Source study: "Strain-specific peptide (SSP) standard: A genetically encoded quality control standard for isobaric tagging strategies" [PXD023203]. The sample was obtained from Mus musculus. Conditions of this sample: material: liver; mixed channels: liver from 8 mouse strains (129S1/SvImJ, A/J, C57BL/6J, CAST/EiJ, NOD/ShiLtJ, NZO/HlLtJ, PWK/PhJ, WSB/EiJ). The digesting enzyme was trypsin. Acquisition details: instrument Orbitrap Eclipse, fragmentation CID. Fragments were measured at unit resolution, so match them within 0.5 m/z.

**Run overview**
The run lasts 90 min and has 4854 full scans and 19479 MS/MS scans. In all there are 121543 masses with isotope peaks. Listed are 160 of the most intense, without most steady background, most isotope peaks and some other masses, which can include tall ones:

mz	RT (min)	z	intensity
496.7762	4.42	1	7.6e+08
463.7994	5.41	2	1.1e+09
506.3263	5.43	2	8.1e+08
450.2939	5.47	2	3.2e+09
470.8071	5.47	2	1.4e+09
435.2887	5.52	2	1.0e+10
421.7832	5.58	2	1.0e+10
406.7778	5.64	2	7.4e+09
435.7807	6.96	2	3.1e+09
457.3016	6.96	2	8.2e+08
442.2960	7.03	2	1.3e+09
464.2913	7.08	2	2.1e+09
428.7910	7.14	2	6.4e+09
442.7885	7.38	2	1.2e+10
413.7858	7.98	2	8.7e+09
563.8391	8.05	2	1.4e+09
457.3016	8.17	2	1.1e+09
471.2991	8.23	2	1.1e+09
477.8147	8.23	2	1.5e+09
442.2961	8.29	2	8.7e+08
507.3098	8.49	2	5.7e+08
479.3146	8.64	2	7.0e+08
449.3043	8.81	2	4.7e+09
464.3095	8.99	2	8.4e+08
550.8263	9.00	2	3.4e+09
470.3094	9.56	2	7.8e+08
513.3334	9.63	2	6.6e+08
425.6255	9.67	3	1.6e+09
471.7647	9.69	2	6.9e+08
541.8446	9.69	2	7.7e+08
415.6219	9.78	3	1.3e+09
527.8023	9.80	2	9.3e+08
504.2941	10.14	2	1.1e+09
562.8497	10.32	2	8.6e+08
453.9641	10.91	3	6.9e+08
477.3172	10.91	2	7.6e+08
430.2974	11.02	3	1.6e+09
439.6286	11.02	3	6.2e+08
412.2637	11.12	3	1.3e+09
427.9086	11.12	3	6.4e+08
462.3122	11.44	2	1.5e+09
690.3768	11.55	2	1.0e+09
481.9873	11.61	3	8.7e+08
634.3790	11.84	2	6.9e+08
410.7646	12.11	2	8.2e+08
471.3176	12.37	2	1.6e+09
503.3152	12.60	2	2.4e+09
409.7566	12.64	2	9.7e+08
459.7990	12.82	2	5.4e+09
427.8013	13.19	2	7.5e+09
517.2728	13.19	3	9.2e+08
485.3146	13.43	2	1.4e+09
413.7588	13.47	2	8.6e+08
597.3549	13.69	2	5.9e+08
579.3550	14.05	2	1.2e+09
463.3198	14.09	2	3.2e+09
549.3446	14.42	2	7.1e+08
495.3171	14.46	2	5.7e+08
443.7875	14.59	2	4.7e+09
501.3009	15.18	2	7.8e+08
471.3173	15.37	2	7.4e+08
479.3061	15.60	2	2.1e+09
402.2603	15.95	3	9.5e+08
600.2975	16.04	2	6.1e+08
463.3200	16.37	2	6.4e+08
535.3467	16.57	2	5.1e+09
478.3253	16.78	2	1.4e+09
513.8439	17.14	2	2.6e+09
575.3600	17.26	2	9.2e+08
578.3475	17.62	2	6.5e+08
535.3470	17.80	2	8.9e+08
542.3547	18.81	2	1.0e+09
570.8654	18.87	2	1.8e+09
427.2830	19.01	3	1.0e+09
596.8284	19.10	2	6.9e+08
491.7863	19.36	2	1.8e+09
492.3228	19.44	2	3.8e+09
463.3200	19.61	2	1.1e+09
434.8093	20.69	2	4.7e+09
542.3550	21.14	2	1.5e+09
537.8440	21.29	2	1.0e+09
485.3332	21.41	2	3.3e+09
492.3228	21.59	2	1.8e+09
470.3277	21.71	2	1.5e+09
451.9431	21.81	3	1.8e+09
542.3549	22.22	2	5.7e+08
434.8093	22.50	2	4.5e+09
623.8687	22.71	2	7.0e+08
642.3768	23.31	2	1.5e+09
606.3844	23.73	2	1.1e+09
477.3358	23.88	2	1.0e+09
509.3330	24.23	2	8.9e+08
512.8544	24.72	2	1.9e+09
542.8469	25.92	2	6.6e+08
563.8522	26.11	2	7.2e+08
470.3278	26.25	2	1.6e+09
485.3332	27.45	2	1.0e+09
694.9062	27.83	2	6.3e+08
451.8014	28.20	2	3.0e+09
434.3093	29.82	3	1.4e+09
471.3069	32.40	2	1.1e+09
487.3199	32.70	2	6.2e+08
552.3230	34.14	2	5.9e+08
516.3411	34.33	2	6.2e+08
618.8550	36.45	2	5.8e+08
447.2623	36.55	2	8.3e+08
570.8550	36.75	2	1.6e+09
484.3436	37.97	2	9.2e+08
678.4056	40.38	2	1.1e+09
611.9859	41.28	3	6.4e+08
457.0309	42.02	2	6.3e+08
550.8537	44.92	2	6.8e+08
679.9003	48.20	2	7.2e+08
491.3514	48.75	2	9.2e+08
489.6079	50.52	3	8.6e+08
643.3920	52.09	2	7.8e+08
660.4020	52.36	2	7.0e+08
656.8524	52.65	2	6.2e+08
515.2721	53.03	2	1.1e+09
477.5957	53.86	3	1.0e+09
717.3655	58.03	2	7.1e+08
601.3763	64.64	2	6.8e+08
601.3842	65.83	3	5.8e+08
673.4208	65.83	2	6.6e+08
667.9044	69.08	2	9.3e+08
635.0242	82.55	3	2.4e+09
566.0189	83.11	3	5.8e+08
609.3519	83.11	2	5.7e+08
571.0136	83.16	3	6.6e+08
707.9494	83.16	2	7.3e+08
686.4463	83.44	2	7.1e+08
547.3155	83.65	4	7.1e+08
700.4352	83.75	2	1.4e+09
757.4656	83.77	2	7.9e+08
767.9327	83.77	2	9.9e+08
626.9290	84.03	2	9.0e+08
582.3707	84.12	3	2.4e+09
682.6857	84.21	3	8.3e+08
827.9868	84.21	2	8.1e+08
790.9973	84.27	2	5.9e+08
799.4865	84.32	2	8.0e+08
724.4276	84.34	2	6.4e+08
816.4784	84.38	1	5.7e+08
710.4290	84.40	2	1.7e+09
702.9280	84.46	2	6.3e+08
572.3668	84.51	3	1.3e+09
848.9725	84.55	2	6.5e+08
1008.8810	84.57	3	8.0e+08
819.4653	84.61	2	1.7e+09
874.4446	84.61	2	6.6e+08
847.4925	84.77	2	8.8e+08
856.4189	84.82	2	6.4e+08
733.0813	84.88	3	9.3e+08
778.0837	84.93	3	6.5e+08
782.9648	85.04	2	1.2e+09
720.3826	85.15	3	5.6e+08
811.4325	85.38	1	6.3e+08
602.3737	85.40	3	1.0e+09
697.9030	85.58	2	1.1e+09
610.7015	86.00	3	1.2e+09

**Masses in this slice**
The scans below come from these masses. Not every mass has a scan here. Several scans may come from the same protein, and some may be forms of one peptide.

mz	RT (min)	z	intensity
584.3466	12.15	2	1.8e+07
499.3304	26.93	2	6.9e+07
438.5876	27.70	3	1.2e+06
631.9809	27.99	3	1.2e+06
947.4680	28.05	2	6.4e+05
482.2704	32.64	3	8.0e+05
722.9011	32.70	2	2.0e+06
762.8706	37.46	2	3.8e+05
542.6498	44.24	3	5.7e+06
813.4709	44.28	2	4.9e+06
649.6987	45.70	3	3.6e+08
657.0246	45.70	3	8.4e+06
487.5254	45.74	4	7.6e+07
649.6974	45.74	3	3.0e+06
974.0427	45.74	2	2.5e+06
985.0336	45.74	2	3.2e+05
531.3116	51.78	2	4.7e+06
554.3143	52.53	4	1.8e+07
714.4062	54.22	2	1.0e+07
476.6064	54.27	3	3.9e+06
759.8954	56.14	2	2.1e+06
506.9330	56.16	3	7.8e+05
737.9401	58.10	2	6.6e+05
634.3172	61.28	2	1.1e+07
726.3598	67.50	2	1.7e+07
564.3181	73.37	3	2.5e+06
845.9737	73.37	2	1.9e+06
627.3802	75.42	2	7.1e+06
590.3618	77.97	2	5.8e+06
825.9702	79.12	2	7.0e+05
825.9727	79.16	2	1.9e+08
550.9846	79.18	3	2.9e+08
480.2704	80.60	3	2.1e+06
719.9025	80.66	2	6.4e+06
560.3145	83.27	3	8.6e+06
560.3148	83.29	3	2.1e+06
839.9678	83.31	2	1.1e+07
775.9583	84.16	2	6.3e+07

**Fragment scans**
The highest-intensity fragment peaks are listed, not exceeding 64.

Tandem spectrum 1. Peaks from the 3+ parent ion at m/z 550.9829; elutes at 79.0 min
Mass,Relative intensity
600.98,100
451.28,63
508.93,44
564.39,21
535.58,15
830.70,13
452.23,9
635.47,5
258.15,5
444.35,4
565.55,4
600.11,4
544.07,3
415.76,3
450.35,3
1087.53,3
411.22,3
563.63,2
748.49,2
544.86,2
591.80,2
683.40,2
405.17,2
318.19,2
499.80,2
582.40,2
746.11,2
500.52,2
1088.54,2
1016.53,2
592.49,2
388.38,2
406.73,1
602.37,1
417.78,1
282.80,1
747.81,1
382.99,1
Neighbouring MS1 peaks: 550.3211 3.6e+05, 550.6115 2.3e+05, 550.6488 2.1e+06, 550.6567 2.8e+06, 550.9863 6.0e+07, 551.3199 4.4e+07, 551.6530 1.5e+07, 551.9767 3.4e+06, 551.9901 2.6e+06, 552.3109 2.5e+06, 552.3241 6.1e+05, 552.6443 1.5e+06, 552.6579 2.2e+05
Suggested sequence: (tmtpro)-YNTFGEALK(tmtpro), probability 99%
From: Carbonic anhydrase 3 (Ca3, P16015)
Ion assignments:
| m/z | ion |
|---|---|
| 600.98 | b8^2 |
| 451.28 | y1 |
| 508.93 | b6^2 |
| 564.39 | y2 |
| 535.58 | y7^2 |
| 452.23 | y1+i |
| 635.47 | y3 |
| 444.35 | b5^2 |
| 565.55 | y2+i |
| 415.76 | b4^2 |
| 1087.53 | b7 |
| 411.22 | y5^2 |
| 591.80 | b8-H2O^2 |
| 683.40 | b3 |
| 318.19 | y3^2 |
| 1088.54 | b7+i |
| 1016.53 | b6 |

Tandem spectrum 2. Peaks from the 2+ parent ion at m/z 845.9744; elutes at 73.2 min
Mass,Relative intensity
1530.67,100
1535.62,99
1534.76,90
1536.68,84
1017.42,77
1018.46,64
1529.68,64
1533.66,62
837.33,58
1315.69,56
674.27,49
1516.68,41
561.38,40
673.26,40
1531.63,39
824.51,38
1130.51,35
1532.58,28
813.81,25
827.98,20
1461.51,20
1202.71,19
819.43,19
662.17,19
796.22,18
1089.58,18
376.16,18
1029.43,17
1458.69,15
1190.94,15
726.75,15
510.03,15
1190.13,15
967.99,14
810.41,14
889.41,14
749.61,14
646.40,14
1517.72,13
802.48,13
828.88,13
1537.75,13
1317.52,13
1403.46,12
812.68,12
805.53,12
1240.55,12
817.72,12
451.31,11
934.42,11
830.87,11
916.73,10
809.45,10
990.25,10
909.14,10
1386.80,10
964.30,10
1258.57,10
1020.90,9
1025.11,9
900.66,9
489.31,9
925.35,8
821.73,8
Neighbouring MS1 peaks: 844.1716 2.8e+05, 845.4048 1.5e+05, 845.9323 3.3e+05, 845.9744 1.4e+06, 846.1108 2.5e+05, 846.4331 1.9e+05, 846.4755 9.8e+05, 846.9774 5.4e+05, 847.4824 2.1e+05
Suggested sequence: (tmtpro)-AGQITNEALSNIR, probability 99%
From: Bile salt export pump (Abcb11, Q9QY30)
Ion assignments:
| m/z | ion |
|---|---|
| 1017.42 | y9 |
| 837.33 | p-H2O^2 |
| 1315.69 | y12 |
| 674.27 | b4 |
| 1516.68 | b12 |
| 561.38 | b3 |
| 673.26 | y6 |
| 1130.51 | y10 |
| 1202.71 | b9 |
| 1089.58 | b8 |
| 376.16 | b1 |
| 889.41 | b6 |
| 646.40 | a4 |
| 1517.72 | b12+i |
| 802.48 | y7 |
| 1403.46 | b11 |
| 1240.55 | y11-H2O |
| 1258.57 | y11 |
| 489.31 | y4 |

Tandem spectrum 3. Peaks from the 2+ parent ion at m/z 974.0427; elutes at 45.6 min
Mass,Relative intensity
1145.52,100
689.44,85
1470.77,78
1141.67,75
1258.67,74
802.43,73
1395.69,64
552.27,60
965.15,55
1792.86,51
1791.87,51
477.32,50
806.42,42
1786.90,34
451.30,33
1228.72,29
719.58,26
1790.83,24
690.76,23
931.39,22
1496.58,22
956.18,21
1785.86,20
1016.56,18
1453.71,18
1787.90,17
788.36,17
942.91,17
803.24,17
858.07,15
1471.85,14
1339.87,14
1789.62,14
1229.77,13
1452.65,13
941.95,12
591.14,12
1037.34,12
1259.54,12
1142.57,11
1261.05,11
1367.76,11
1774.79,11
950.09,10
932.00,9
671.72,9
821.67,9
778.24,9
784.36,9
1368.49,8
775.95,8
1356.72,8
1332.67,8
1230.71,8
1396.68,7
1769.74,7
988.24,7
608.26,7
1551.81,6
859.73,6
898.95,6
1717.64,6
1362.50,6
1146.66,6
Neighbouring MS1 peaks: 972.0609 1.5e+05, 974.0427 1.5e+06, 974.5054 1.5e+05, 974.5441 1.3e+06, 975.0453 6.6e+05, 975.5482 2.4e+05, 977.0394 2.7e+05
Suggested sequence: (tmtpro)-GDNQSPIELHTK(tmtpro), probability 99%
From: Carbonic anhydrase 3 (Ca3, P16015)
Ion assignments:
| m/z | ion |
|---|---|
| 1145.52 | b8 |
| 689.44 | y3 |
| 1470.77 | y10 |
| 1141.67 | y7 |
| 1258.67 | b9 |
| 802.43 | y4 |
| 1395.69 | b10 |
| 552.27 | y2 |
| 965.15 | p-H2O^2 |
| 477.32 | b2 |
| 806.42 | b5 |
| 451.30 | y1 |
| 1228.72 | y8 |
| 931.39 | y5 |
| 1016.56 | b7 |
| 1453.71 | y10-NH3 |
| 788.36 | b5-H2O |
| 803.24 | y4+i |
| 1471.85 | y10+i |
| 1229.77 | y8+i |
| 591.14 | b3 |
| 1259.54 | b9+i |
| 1142.57 | y7+i |
| 784.36 | y11-H2O^2 or y4-H2O |
| 1356.72 | y9 |
| 1396.68 | b10+i |
| 1146.66 | b8+i |

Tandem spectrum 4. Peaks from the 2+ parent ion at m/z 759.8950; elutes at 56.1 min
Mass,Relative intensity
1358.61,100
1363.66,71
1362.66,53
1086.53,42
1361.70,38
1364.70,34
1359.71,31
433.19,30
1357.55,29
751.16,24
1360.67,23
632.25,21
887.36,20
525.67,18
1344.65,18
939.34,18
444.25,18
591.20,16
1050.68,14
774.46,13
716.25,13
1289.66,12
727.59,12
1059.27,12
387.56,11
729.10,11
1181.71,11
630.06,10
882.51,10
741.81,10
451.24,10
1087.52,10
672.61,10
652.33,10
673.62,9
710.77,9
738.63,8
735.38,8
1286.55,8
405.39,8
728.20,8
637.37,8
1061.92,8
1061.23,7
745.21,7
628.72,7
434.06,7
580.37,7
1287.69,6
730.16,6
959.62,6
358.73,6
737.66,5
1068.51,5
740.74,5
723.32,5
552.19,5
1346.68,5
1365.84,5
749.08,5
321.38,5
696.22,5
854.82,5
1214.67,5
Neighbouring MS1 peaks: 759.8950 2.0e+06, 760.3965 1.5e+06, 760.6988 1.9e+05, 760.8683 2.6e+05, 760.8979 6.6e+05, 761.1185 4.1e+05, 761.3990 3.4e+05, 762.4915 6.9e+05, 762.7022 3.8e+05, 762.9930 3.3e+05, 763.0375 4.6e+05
Suggested sequence: (tmtpro)-QFGHIYMYR, probability 99%
From: Urocanate hydratase (Uroc1, Q8VC12)
Ion assignments:
| m/z | ion |
|---|---|
| 1086.53 | y8 |
| 433.19 | b1 |
| 751.16 | p-H2O^2 |
| 632.25 | y4 |
| 887.36 | b5 |
| 1344.65 | b8 |
| 939.34 | y7 |
| 444.25 | b5^2 |
| 1050.68 | b6 |
| 774.46 | b4 |
| 1181.71 | b7 |
| 882.51 | y6 |
| 451.24 | y3-H2O |
| 1087.52 | y8+i |
| 405.39 | a1 |
| 728.20 | y5-NH3 |
| 637.37 | b3 |
| 745.21 | y5 |
| 434.06 | b1+i |
| 580.37 | b2 |
| 1068.51 | y8-H2O |
| 552.19 | a2 |

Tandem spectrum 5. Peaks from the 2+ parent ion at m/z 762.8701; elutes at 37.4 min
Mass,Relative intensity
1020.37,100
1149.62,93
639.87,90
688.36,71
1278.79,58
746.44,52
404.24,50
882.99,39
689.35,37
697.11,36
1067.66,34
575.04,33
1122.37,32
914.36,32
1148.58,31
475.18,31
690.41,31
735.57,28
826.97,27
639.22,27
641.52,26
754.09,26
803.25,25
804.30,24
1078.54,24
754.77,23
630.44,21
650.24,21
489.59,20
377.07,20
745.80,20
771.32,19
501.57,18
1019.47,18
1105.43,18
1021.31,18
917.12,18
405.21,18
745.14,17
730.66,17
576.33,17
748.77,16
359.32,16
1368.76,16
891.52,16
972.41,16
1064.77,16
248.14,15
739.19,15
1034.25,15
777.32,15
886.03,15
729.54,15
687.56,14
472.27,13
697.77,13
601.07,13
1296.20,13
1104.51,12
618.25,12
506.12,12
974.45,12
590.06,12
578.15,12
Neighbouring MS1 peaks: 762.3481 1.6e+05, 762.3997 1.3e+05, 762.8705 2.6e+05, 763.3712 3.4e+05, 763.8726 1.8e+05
Suggested sequence: (tmtpro)-VATLNSEEEND, probability 99%
From: Vigilin (Hdlbp, Q8VDJ3)
Ion assignments:
| m/z | ion |
|---|---|
| 404.24 | b1 |
| 1148.58 | b8 |
| 475.18 | b2 |
| 377.07 | y3 |
| 1019.47 | b7 |
| 405.21 | b1+i |
| 576.33 | b3 |
| 248.14 | y2 |
| 506.12 | y4 |

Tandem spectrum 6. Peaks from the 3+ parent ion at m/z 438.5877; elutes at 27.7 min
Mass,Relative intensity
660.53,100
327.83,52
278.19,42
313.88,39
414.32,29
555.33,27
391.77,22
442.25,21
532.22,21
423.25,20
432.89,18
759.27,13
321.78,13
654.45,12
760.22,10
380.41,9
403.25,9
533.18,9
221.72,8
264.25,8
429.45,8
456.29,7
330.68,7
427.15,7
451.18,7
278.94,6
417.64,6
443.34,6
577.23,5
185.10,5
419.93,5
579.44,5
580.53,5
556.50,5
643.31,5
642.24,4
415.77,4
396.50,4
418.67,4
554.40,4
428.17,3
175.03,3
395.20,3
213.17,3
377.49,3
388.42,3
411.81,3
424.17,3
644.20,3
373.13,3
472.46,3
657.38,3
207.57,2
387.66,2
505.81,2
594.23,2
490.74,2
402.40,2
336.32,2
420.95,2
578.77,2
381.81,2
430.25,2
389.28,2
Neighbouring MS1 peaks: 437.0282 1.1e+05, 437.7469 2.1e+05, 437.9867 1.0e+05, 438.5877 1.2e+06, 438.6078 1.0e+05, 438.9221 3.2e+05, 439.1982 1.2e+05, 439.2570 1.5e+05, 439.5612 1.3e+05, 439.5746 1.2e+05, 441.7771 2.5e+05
Suggested sequence: (tmtpro)-HLVQES(fo)LR, probability 85%
From: Urocanate hydratase (Uroc1, Q8VC12)
Ion assignments:
| m/z | ion |
|---|---|
| 327.83 | b3^2 |
| 278.19 | b2^2 |
| 414.32 | a1 |
| 555.33 | b2 |
| 391.77 | b4^2 |
| 442.25 | b1 |
| 532.22 | y4 |
| 432.89 | p-H2O^3 |
| 759.27 | y6 |
| 321.78 | y5-H2O^2 |
| 654.45 | b3 |
| 380.41 | y6^2 |
| 403.25 | y3 |
| 533.18 | y4+i |
| 456.29 | b5^2 |
| 330.68 | y5^2 |
| 443.34 | b1+i |
| 556.50 | b2+i |
| 175.03 | y1 |

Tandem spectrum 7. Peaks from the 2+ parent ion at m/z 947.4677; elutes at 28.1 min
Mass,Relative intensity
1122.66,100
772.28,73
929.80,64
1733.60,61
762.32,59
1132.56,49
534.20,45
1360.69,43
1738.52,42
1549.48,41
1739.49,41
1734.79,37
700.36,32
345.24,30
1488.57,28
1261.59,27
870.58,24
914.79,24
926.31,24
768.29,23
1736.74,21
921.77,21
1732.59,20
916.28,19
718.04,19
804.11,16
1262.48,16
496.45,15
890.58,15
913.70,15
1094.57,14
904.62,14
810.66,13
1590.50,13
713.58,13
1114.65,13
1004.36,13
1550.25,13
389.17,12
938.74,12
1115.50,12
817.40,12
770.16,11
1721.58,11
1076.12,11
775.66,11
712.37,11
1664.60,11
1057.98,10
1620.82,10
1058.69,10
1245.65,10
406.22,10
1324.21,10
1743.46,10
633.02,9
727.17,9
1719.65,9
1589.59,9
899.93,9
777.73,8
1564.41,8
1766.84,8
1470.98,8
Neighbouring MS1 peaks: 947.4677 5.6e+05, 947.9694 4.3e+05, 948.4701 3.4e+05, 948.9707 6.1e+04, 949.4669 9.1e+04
Suggested sequence: (tmtpro)-TQVEQCEPTNDAVR, probability 99%
From: Glycogen [starch] synthase, liver (Gys2, Q8VCB3)
Ion assignments:
| m/z | ion |
|---|---|
| 1122.66 | b7 |
| 772.28 | y7 |
| 762.32 | b4 |
| 1132.56 | y10 |
| 534.20 | b2 |
| 1360.69 | y12 |
| 1549.48 | b11 |
| 345.24 | y3 |
| 1488.57 | y13 |
| 1261.59 | y11 |
| 1262.48 | y11+i |
| 890.58 | b5 |
| 1004.36 | y9 |
| 938.74 | p-H2O^2 |
| 1620.82 | b12 |
| 406.22 | b1 |
| 1719.65 | b13 |

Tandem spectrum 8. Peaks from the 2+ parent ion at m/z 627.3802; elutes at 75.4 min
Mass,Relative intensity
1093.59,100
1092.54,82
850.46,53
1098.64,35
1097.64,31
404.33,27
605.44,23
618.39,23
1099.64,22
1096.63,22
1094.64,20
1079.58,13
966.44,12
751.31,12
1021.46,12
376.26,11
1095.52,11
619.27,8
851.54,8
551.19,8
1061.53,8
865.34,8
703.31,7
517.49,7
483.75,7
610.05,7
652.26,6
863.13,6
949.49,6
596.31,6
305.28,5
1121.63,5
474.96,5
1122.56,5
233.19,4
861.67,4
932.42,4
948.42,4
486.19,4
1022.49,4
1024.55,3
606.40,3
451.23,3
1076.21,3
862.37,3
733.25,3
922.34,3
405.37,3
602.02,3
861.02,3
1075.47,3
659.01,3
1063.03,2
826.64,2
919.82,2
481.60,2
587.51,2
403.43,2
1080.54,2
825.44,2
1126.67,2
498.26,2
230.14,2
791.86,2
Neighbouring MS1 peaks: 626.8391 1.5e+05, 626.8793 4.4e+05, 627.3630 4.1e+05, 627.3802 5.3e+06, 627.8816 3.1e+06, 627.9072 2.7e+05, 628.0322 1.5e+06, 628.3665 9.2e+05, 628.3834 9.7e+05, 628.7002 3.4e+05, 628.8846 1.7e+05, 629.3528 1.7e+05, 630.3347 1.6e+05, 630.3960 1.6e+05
Suggested sequence: (tmtpro)-VFTVNTLR, probability 99%
From: Cytochrome P450 2C40 (Cyp2c40, P56657)
Ion assignments:
| m/z | ion |
|---|---|
| 850.46 | y7 |
| 404.33 | b1 |
| 618.39 | p-H2O^2 |
| 1079.58 | b7 |
| 966.44 | b6 |
| 751.31 | b4 |
| 376.26 | a1 |
| 851.54 | y7+i |
| 551.19 | b2 |
| 1061.53 | b7-H2O |
| 865.34 | b5 |
| 703.31 | y6 |
| 652.26 | b3 |
| 949.49 | b6-NH3 |
| 948.42 | b6-H2O |
| 486.19 | y4-NH3 |
| 733.25 | b4-H2O |
| 405.37 | b1+i |
| 1080.54 | b7+i |

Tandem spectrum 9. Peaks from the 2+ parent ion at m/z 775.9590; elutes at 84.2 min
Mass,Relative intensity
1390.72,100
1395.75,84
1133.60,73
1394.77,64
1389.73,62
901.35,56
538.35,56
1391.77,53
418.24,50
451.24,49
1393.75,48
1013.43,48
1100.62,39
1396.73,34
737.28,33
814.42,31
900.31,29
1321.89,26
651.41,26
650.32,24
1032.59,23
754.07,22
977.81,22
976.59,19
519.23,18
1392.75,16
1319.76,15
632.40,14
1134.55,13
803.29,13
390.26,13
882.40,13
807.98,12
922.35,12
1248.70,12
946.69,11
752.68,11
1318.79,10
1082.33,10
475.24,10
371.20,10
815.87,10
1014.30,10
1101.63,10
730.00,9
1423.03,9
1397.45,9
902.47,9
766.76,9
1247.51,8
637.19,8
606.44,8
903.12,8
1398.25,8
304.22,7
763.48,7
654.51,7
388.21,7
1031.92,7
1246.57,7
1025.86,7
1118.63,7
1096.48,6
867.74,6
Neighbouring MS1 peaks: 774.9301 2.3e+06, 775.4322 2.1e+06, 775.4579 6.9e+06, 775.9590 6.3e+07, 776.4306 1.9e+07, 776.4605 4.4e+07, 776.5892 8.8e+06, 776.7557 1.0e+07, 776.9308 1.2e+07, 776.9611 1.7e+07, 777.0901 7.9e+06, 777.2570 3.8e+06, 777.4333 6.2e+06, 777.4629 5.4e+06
Suggested sequence: (tmtpro)-LTMSYLSK(tmtpro), probability 99%
From: Urocanate hydratase (Uroc1, Q8VC12)
Ion assignments:
| m/z | ion |
|---|---|
| 1133.60 | y7 |
| 901.35 | y5 |
| 538.35 | y2 |
| 418.24 | b1 |
| 451.24 | y1 |
| 1013.43 | b6 |
| 1100.62 | b7 |
| 737.28 | b4 |
| 814.42 | y4 |
| 900.31 | b5 |
| 651.41 | y3 |
| 650.32 | b3 |
| 1032.59 | y6 |
| 519.23 | b2 |
| 632.40 | b3-H2O |
| 1134.55 | y7+i |
| 390.26 | a1 |
| 882.40 | b5-H2O |
| 1014.30 | b6+i |
| 1101.63 | b7+i |
| 902.47 | y5+i |
| 766.76 | p-H2O^2 |

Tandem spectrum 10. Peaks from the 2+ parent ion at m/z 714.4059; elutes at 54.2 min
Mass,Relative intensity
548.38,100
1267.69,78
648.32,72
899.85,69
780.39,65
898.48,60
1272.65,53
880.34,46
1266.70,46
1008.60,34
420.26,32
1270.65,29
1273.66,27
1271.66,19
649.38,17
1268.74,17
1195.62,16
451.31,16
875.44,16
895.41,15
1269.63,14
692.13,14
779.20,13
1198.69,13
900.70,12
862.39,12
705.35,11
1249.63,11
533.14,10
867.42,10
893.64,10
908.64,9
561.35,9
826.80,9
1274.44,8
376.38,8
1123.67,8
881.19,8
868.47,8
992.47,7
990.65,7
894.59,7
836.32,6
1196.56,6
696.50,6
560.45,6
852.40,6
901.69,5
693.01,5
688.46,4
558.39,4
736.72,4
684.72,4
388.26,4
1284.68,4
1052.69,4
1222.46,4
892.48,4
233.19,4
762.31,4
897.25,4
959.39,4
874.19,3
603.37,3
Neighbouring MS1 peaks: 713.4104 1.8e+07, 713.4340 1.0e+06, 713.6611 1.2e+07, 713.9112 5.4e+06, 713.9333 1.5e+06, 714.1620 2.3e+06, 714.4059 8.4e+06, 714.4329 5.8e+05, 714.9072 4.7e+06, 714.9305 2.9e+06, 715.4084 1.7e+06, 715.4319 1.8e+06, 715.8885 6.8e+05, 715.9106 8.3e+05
Suggested sequence: (tmtpro)-DIDMTPK(tmtpro), probability 99%
From: Cytochrome P450 2C40 (Cyp2c40, P56657)
Ion assignments:
| m/z | ion |
|---|---|
| 548.38 | y2 |
| 648.32 | b3 |
| 780.39 | y4 |
| 880.34 | b5 |
| 1008.60 | y6 |
| 420.26 | b1 |
| 649.38 | y3 |
| 451.31 | y1 |
| 895.41 | y5 |
| 862.39 | b5-H2O |
| 705.35 | p-H2O^2 |
| 881.19 | b5+i |
| 990.65 | y6-H2O |
| 852.40 | a5 |
| 959.39 | b6-H2O |

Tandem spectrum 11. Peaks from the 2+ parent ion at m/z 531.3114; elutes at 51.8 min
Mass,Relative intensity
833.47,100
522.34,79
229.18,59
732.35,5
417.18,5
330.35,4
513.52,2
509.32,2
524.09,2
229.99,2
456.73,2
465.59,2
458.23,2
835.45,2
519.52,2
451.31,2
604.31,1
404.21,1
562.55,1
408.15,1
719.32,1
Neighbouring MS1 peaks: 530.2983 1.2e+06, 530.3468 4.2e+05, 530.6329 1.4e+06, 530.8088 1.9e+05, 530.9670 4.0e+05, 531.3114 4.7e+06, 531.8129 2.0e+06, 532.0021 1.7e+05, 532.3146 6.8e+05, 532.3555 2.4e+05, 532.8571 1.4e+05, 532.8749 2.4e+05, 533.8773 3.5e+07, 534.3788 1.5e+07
Suggested sequence: (tmtpro)-VAEQTPL, probability 95%
From: Aldehyde dehydrogenase, mitochondrial (Aldh2, P47738) (or a close relative)
Ion assignments:
| m/z | ion |
|---|---|
| 833.47 | b5 |
| 522.34 | p-H2O^2 |
| 229.18 | y2 |
| 732.35 | b4 |
| 330.35 | y3 |
| 604.31 | b3 |
| 404.21 | b1 |

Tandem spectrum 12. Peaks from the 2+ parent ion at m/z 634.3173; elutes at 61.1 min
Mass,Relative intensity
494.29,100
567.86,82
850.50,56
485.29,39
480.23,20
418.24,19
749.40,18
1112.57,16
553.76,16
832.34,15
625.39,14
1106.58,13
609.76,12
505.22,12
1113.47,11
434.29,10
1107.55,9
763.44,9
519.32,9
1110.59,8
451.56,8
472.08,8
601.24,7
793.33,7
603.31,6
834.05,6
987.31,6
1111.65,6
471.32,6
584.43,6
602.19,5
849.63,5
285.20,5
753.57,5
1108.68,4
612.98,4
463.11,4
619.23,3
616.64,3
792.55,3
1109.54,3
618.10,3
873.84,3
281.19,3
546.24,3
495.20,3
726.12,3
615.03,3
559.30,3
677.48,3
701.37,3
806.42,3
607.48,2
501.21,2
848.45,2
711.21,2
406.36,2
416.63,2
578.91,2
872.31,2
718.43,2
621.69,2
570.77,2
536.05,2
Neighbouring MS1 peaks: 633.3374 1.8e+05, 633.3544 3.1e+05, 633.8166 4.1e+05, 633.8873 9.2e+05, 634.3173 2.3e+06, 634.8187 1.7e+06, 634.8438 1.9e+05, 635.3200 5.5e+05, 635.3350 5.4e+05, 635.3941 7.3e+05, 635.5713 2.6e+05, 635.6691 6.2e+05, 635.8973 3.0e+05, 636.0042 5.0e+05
Suggested sequence: (tmtpro)-EAPFTHFD, probability 99%
From: Carbonic anhydrase 3 (Ca3, P16015)
Ion assignments:
| m/z | ion |
|---|---|
| 494.29 | b6^2 |
| 567.86 | b7^2 |
| 850.50 | b5 |
| 485.29 | b6-H2O^2 |
| 418.24 | y3 |
| 749.40 | b4 |
| 832.34 | b5-H2O |
| 625.39 | p-H2O^2 |
| 1106.58 | a7 |
| 505.22 | b2 |
| 434.29 | b1 |
| 763.44 | y6 |
| 519.32 | y4 |
| 584.43 | b3-H2O |
| 281.19 | y2 |
| 501.21 | y4-H2O |
| 406.36 | a1 |

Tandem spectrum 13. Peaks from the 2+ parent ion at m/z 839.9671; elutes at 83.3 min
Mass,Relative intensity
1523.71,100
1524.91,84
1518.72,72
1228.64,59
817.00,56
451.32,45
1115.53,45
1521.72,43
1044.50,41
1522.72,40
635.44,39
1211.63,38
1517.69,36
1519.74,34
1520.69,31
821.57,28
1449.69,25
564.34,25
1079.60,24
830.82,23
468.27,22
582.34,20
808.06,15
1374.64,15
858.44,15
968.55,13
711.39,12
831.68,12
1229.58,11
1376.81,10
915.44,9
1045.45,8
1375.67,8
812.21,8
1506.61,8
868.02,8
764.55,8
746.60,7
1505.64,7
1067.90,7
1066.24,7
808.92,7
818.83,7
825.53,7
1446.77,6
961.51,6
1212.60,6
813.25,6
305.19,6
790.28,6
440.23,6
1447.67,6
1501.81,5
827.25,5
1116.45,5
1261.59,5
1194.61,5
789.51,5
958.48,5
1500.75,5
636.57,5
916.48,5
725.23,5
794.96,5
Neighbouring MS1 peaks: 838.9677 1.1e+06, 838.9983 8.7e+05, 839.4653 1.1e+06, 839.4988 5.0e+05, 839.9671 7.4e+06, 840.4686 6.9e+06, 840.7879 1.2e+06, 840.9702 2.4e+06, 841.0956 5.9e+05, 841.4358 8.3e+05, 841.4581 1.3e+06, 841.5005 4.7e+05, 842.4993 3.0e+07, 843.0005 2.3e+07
Relative to scan 1, the neutral mass is about 27.99 Da heavier. Shared peaks include that scan's y1 and y3. Shifted by that mass: that scan's b3 to 711.39, b6 to 1044.50, b7 to 1115.53.
Suggested sequence: (tmtpro)-YNT(fo)FGEALK(tmtpro), probability 90%
From: Carbonic anhydrase 3 (Ca3, P16015)
Ion assignments:
| m/z | ion |
|---|---|
| 1228.64 | b8 |
| 451.32 | y1 |
| 1115.53 | b7 |
| 1044.50 | b6 |
| 635.44 | y3 |
| 1211.63 | y8 |
| 821.57 | y5 |
| 564.34 | b2-H2O or y2 |
| 1079.60 | y7-H2O |
| 830.82 | p-H2O^2 |
| 468.27 | b1 |
| 582.34 | b2 |
| 858.44 | b4 |
| 968.55 | y6 |
| 711.39 | b3 |
| 1229.58 | b8+i |
| 915.44 | b5 |
| 1045.45 | b6+i |
| 764.55 | y4 |
| 746.60 | y4-H2O |
| 1212.60 | y8+i |
| 440.23 | a1 |
| 1116.45 | b7+i |
| 1194.61 | y8-NH3 |
| 636.57 | y3+i |
| 916.48 | b5+i |

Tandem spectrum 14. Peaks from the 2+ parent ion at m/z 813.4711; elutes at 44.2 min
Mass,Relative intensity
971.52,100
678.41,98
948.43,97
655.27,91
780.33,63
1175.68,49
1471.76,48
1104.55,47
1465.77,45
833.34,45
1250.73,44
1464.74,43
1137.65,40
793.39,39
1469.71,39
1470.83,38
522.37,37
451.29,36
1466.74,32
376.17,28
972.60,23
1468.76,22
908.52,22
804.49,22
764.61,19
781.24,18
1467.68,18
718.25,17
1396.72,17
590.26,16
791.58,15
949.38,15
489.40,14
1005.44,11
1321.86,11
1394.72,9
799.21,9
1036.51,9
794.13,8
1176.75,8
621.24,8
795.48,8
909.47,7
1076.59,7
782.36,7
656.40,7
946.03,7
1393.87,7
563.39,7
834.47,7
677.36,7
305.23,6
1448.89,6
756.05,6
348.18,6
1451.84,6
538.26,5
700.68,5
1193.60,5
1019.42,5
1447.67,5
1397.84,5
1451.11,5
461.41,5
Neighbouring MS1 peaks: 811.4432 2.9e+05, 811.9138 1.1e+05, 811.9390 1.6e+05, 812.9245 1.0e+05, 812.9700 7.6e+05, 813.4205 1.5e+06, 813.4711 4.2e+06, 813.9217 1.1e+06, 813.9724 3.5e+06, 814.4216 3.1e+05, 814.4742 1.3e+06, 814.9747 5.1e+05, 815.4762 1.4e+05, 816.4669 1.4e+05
Suggested sequence: (tmtpro)-ALTQDDGVAK(tmtpro), probability 99%
From: Complement C3 (C3, P01027)
Ion assignments:
| m/z | ion |
|---|---|
| 678.41 | y4 |
| 948.43 | b6 |
| 1175.68 | b9 |
| 1104.55 | b8 |
| 833.34 | b5 |
| 1250.73 | y9 |
| 1137.65 | y8 |
| 793.39 | y5 |
| 522.37 | y2 |
| 451.29 | y1 |
| 376.17 | b1 |
| 908.52 | y6 |
| 804.49 | p-H2O^2 |
| 718.25 | b4 |
| 590.26 | b3 |
| 949.38 | b6+i |
| 489.40 | b2 |
| 1005.44 | b7 |
| 1036.51 | y7 |
| 1176.75 | b9+i |
| 621.24 | y3 |
| 909.47 | y6+i |
| 1076.59 | a8 |
| 834.47 | b5+i |
| 348.18 | a1 |
| 1019.42 | y7-NH3 |
| 461.41 | a2 |

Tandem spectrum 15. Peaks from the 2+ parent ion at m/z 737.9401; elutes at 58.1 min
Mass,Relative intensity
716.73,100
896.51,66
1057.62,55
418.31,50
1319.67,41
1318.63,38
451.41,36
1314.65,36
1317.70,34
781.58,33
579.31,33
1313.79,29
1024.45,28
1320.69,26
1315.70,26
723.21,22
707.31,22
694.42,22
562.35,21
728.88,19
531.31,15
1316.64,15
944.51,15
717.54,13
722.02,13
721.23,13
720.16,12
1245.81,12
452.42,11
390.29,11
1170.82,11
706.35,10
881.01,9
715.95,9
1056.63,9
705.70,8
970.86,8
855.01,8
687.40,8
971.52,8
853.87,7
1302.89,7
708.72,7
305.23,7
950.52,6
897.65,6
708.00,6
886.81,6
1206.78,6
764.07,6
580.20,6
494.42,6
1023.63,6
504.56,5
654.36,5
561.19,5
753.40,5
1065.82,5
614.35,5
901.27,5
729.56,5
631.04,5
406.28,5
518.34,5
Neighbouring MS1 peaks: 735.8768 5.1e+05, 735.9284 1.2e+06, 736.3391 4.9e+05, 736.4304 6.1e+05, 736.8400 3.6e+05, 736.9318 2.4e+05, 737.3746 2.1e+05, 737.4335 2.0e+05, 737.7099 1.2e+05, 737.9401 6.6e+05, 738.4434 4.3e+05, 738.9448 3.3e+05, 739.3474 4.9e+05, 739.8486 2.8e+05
Suggested sequence: (tmtpro)-ILYSDQK(tmtpro), probability 98%
From: Urocanate hydratase (Uroc1, Q8VC12) (or a close relative)
Ion assignments:
| m/z | ion |
|---|---|
| 896.51 | b5 |
| 1057.62 | y6 |
| 418.31 | b1 |
| 451.41 | y1 |
| 781.58 | y4 or b4 |
| 579.31 | y2 |
| 1024.45 | b6 |
| 694.42 | y3 or b3 |
| 562.35 | y2-NH3 |
| 728.88 | p-H2O^2 |
| 531.31 | b2 |
| 944.51 | y5 |
| 452.42 | y1+i |
| 390.29 | a1 |
| 897.65 | b5+i |
| 580.20 | y2+i |
| 753.40 | a4 |

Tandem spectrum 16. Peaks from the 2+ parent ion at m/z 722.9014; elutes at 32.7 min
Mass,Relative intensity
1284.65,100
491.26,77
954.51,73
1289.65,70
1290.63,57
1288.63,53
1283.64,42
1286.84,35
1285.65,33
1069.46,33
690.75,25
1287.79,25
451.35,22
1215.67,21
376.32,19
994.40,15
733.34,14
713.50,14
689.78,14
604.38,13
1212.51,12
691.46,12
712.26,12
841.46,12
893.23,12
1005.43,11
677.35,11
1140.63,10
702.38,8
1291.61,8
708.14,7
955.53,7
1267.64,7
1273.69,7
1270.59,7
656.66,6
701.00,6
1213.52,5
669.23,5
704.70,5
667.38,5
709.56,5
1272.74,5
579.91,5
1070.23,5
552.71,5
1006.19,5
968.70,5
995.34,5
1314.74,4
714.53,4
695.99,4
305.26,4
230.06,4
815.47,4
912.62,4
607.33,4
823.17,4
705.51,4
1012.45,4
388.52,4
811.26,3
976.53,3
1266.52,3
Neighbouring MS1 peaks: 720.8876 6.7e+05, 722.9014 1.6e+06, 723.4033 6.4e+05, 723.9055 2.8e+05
Suggested sequence: (tmtpro)-ADLEC(cam)TK(tmtpro), probability 99%
From: Complement C3 (C3, P01027)
Ion assignments:
| m/z | ion |
|---|---|
| 491.26 | b2 |
| 954.51 | y5 |
| 1069.46 | y6 |
| 451.35 | y1 |
| 376.32 | b1 |
| 994.40 | b6 |
| 733.34 | b4 |
| 604.38 | b3 |
| 712.26 | y3 |
| 841.46 | y4 |
| 893.23 | b5 |
| 955.53 | y5+i |
| 995.34 | b6+i |
| 976.53 | b6-H2O |

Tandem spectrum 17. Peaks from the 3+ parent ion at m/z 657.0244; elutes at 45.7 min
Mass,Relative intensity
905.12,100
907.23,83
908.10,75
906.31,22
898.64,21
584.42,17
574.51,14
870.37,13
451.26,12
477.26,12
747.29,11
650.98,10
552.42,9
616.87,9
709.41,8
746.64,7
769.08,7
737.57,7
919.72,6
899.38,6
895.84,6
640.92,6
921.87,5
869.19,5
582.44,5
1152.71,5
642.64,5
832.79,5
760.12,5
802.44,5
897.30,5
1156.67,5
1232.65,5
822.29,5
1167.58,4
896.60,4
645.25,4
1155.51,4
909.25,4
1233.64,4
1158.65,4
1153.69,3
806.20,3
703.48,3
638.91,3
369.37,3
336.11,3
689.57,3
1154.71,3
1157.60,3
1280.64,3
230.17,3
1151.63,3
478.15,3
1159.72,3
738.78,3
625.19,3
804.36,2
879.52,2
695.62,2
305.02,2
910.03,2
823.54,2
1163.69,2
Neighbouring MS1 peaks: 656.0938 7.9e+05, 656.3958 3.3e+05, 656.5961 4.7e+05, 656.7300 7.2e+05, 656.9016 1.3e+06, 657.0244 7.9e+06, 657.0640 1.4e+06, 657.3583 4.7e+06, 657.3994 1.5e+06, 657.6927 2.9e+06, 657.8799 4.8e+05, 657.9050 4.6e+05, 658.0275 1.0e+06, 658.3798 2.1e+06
Against scan 3, the neutral mass is about 21.98 Da heavier. Shared peaks include scan 3's b2, y1, y2, y3 and y4. Moved by the same mass: that scan's b8 to 1167.58, b9 to 1280.64, y7 to 1163.69.
Suggested sequence: (tmtpro)-GDNQSPIELHTK(tmtpro) with a sodium ion in place of a proton (+21.982 Da) (unlocalised), probability 90%
From: Carbonic anhydrase 3 (Ca3, P16015)
Ion assignments:
| m/z | ion |
|---|---|
| 584.42 | b8^2 |
| 451.26 | y1 |
| 477.26 | b2 |
| 747.29 | y10^2 |
| 650.98 | p-H2O^3 |
| 552.42 | y2 |
| 616.87 | y8-H2O^2 |
| 709.41 | b10^2 |
| 640.92 | b9^2 |
| 582.44 | y7^2 |
| 760.12 | b11^2 |
| 802.44 | y4 |
| 1167.58 | b8 |
| 689.57 | y3 |
| 1280.64 | b9 |
| 478.15 | b2+i |
| 804.36 | y11^2 |
| 1163.69 | y7 |

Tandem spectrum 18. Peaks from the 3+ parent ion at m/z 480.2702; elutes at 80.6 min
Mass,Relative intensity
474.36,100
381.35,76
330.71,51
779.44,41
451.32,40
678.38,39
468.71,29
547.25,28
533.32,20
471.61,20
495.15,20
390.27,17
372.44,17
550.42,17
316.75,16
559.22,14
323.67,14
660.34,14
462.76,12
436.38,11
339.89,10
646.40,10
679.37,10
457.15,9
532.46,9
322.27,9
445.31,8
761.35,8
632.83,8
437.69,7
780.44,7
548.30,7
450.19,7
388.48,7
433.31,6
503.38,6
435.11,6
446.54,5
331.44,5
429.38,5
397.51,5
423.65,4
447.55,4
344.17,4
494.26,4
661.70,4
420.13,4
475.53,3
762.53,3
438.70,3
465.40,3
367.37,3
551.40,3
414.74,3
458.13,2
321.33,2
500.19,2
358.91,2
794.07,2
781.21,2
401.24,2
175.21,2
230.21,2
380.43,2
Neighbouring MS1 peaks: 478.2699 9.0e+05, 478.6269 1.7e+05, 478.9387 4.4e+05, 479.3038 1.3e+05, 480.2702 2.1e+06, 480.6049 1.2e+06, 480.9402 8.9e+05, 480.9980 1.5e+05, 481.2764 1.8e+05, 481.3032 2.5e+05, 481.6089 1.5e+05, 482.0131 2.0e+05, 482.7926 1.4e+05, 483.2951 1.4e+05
Suggested sequence: (tmtpro)-QNLTQDLFR, probability 99%
From: 3-hydroxyisobutyryl-CoA hydrolase, mitochondrial (Hibch, Q8QZS1)
Ion assignments:
| m/z | ion |
|---|---|
| 474.36 | p-H2O^3 |
| 381.35 | b4^2 |
| 330.71 | b3^2 or y5-H2O^2 |
| 779.44 | y6 |
| 678.38 | y5 |
| 547.25 | b2 |
| 533.32 | y4-NH3 |
| 390.27 | y6^2 |
| 372.44 | b4-H2O^2 |
| 550.42 | y4 |
| 559.22 | b7^2 |
| 660.34 | b3 |
| 436.38 | b5-H2O^2 |
| 339.89 | y5^2 |
| 679.37 | y5+i |
| 322.27 | y2 |
| 445.31 | b5^2 |
| 780.44 | y6+i |
| 548.30 | b2+i |
| 433.31 | b1 |
| 551.40 | y4+i |
| 175.21 | y1 |

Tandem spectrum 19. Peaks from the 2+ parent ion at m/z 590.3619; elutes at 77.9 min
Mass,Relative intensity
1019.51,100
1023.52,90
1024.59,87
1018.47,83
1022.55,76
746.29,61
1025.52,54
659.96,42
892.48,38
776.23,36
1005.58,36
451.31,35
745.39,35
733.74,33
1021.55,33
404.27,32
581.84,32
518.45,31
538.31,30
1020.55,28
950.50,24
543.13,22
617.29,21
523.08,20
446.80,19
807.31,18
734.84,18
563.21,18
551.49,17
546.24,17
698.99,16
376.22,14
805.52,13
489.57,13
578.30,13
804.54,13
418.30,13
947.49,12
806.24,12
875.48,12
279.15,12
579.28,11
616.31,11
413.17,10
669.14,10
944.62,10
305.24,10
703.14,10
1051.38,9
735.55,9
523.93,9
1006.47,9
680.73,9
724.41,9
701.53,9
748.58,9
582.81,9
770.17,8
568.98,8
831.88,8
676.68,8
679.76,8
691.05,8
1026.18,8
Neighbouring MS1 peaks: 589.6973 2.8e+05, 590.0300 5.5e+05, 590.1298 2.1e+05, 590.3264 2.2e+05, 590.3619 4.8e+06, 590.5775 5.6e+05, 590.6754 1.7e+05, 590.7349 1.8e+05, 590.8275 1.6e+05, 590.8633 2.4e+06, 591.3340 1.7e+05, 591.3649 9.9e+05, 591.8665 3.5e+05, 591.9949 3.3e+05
Suggested sequence: (tmtpro)-VNVQFLR, probability 98%
From: Bile salt export pump (Abcb11, Q9QY30)
Ion assignments:
| m/z | ion |
|---|---|
| 892.48 | b5 |
| 776.23 | y6 |
| 1005.58 | b6 |
| 745.39 | b4 |
| 404.27 | b1 |
| 617.29 | b3 |
| 563.21 | y4 |
| 546.24 | y4-NH3 |
| 376.22 | a1 |
| 875.48 | b5-NH3 |
| 1006.47 | b6+i |

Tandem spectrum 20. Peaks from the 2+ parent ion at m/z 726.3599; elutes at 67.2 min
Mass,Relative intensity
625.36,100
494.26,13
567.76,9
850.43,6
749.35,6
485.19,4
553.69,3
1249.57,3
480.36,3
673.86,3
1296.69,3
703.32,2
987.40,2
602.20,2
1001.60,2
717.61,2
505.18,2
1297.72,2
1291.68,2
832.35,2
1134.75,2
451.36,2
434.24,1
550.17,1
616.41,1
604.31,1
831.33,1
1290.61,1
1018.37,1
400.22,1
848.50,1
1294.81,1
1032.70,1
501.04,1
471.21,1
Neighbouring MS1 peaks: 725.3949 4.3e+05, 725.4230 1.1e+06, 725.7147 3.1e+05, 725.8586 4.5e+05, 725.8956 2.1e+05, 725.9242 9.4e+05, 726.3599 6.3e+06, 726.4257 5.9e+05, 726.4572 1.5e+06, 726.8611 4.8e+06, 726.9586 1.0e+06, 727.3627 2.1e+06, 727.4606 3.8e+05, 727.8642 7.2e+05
Compared with scan 12, this peptide measures about 184.09 Da heavier. Recurring here: that scan's b2, b4, b6^2 and b7^2. Shifted by that mass: scan 12's y4 to 703.32 (y6 here).
Suggested sequence: (tmtpro)-EAPFTHFDPS, probability 99%
From: Carbonic anhydrase 3 (Ca3, P16015)
Ion assignments:
| m/z | ion |
|---|---|
| 625.36 | b8^2 |
| 494.26 | b6^2 |
| 567.76 | b7^2 |
| 749.35 | b4 |
| 1249.57 | b8 |
| 673.86 | b9^2 |
| 703.32 | y6 |
| 987.40 | b6 |
| 717.61 | p-H2O^2 |
| 505.18 | b2 |

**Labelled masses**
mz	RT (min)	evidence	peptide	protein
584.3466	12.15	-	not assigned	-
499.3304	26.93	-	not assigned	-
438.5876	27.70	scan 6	(tmtpro)-HLVQES(fo)LR	Uroc1
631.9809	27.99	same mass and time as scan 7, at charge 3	(tmtpro)-TQVEQCEPTNDAVR	Gys2
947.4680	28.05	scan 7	(tmtpro)-TQVEQCEPTNDAVR	Gys2
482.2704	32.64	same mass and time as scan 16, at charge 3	(tmtpro)-ADLEC(cam)TK(tmtpro)	C3
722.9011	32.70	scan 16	(tmtpro)-ADLEC(cam)TK(tmtpro)	C3
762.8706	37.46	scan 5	(tmtpro)-VATLNSEEEND	Hdlbp
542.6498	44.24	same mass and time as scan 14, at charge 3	(tmtpro)-ALTQDDGVAK(tmtpro)	C3
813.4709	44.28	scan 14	(tmtpro)-ALTQDDGVAK(tmtpro)	C3
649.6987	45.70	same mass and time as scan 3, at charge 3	(tmtpro)-GDNQSPIELHTK(tmtpro)	Ca3
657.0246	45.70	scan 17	(tmtpro)-GDNQSPIELHTK(tmtpro), carrying a sodium ion in place of a proton (+21.982 Da) at an undetermined site	Ca3
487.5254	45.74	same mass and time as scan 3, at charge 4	(tmtpro)-GDNQSPIELHTK(tmtpro)	Ca3
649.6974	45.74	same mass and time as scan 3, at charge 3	(tmtpro)-GDNQSPIELHTK(tmtpro)	Ca3
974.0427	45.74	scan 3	(tmtpro)-GDNQSPIELHTK(tmtpro)	Ca3
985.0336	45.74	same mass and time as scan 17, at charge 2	(tmtpro)-GDNQSPIELHTK(tmtpro), carrying a sodium ion in place of a proton (+21.982 Da) at an undetermined site	Ca3
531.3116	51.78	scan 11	(tmtpro)-VAEQTPL	Aldh2 (or a close relative)
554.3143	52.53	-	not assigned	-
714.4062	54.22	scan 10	(tmtpro)-DIDMTPK(tmtpro)	Cyp2c40
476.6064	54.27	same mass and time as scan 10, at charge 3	(tmtpro)-DIDMTPK(tmtpro)	Cyp2c40
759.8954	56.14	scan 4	(tmtpro)-QFGHIYMYR	Uroc1
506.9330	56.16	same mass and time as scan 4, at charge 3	(tmtpro)-QFGHIYMYR	Uroc1
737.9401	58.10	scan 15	(tmtpro)-ILYSDQK(tmtpro)	Uroc1 (or a close relative)
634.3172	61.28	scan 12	(tmtpro)-EAPFTHFD	Ca3
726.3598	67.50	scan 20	(tmtpro)-EAPFTHFDPS	Ca3
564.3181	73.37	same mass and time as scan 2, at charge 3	(tmtpro)-AGQITNEALSNIR	Abcb11
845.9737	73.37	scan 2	(tmtpro)-AGQITNEALSNIR	Abcb11
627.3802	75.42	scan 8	(tmtpro)-VFTVNTLR	Cyp2c40
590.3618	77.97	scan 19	(tmtpro)-VNVQFLR	Abcb11
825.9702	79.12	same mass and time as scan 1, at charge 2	(tmtpro)-YNTFGEALK(tmtpro)	Ca3
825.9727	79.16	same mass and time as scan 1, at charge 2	(tmtpro)-YNTFGEALK(tmtpro)	Ca3
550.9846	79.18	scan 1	(tmtpro)-YNTFGEALK(tmtpro)	Ca3
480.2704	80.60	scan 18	(tmtpro)-QNLTQDLFR	Hibch
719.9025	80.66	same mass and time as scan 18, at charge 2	(tmtpro)-QNLTQDLFR	Hibch
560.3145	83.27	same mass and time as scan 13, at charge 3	(tmtpro)-YNT(fo)FGEALK(tmtpro)	Ca3
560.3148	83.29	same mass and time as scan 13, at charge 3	(tmtpro)-YNT(fo)FGEALK(tmtpro)	Ca3
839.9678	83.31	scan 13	(tmtpro)-YNT(fo)FGEALK(tmtpro)	Ca3
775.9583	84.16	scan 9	(tmtpro)-LTMSYLSK(tmtpro)	Uroc1

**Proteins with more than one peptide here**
- Scans 1, 3, 12, 13, 17 and 20: 4 peptides of Carbonic anhydrase 3 (Ca3, P16015). These scans cover residues 25-36, 127-135 and 172-181 of its 260 residues.
- Scans 2 and 19: 2 peptides of Bile salt export pump (Abcb11, Q9QY30). These scans cover residues 936-948 and 1147-1153 of its 1321 residues.
- Scans 4, 6, 9 and 15: 4 peptides of Urocanate hydratase (Uroc1, Q8VC12). These scans cover residues 70-78, 140-147, 377-384 and 511-517 of its 676 residues. 1 of the peptides could also come from a close relative.
- Scans 8 and 10: 2 peptides of Cytochrome P450 2C40 (Cyp2c40, P56657). These scans cover residues 125-132 and 466-472 of its 491 residues.
- Scans 14 and 16: 2 peptides of Complement C3 (C3, P01027). These scans cover residues 399-408 and 657-663 of its 1663 residues.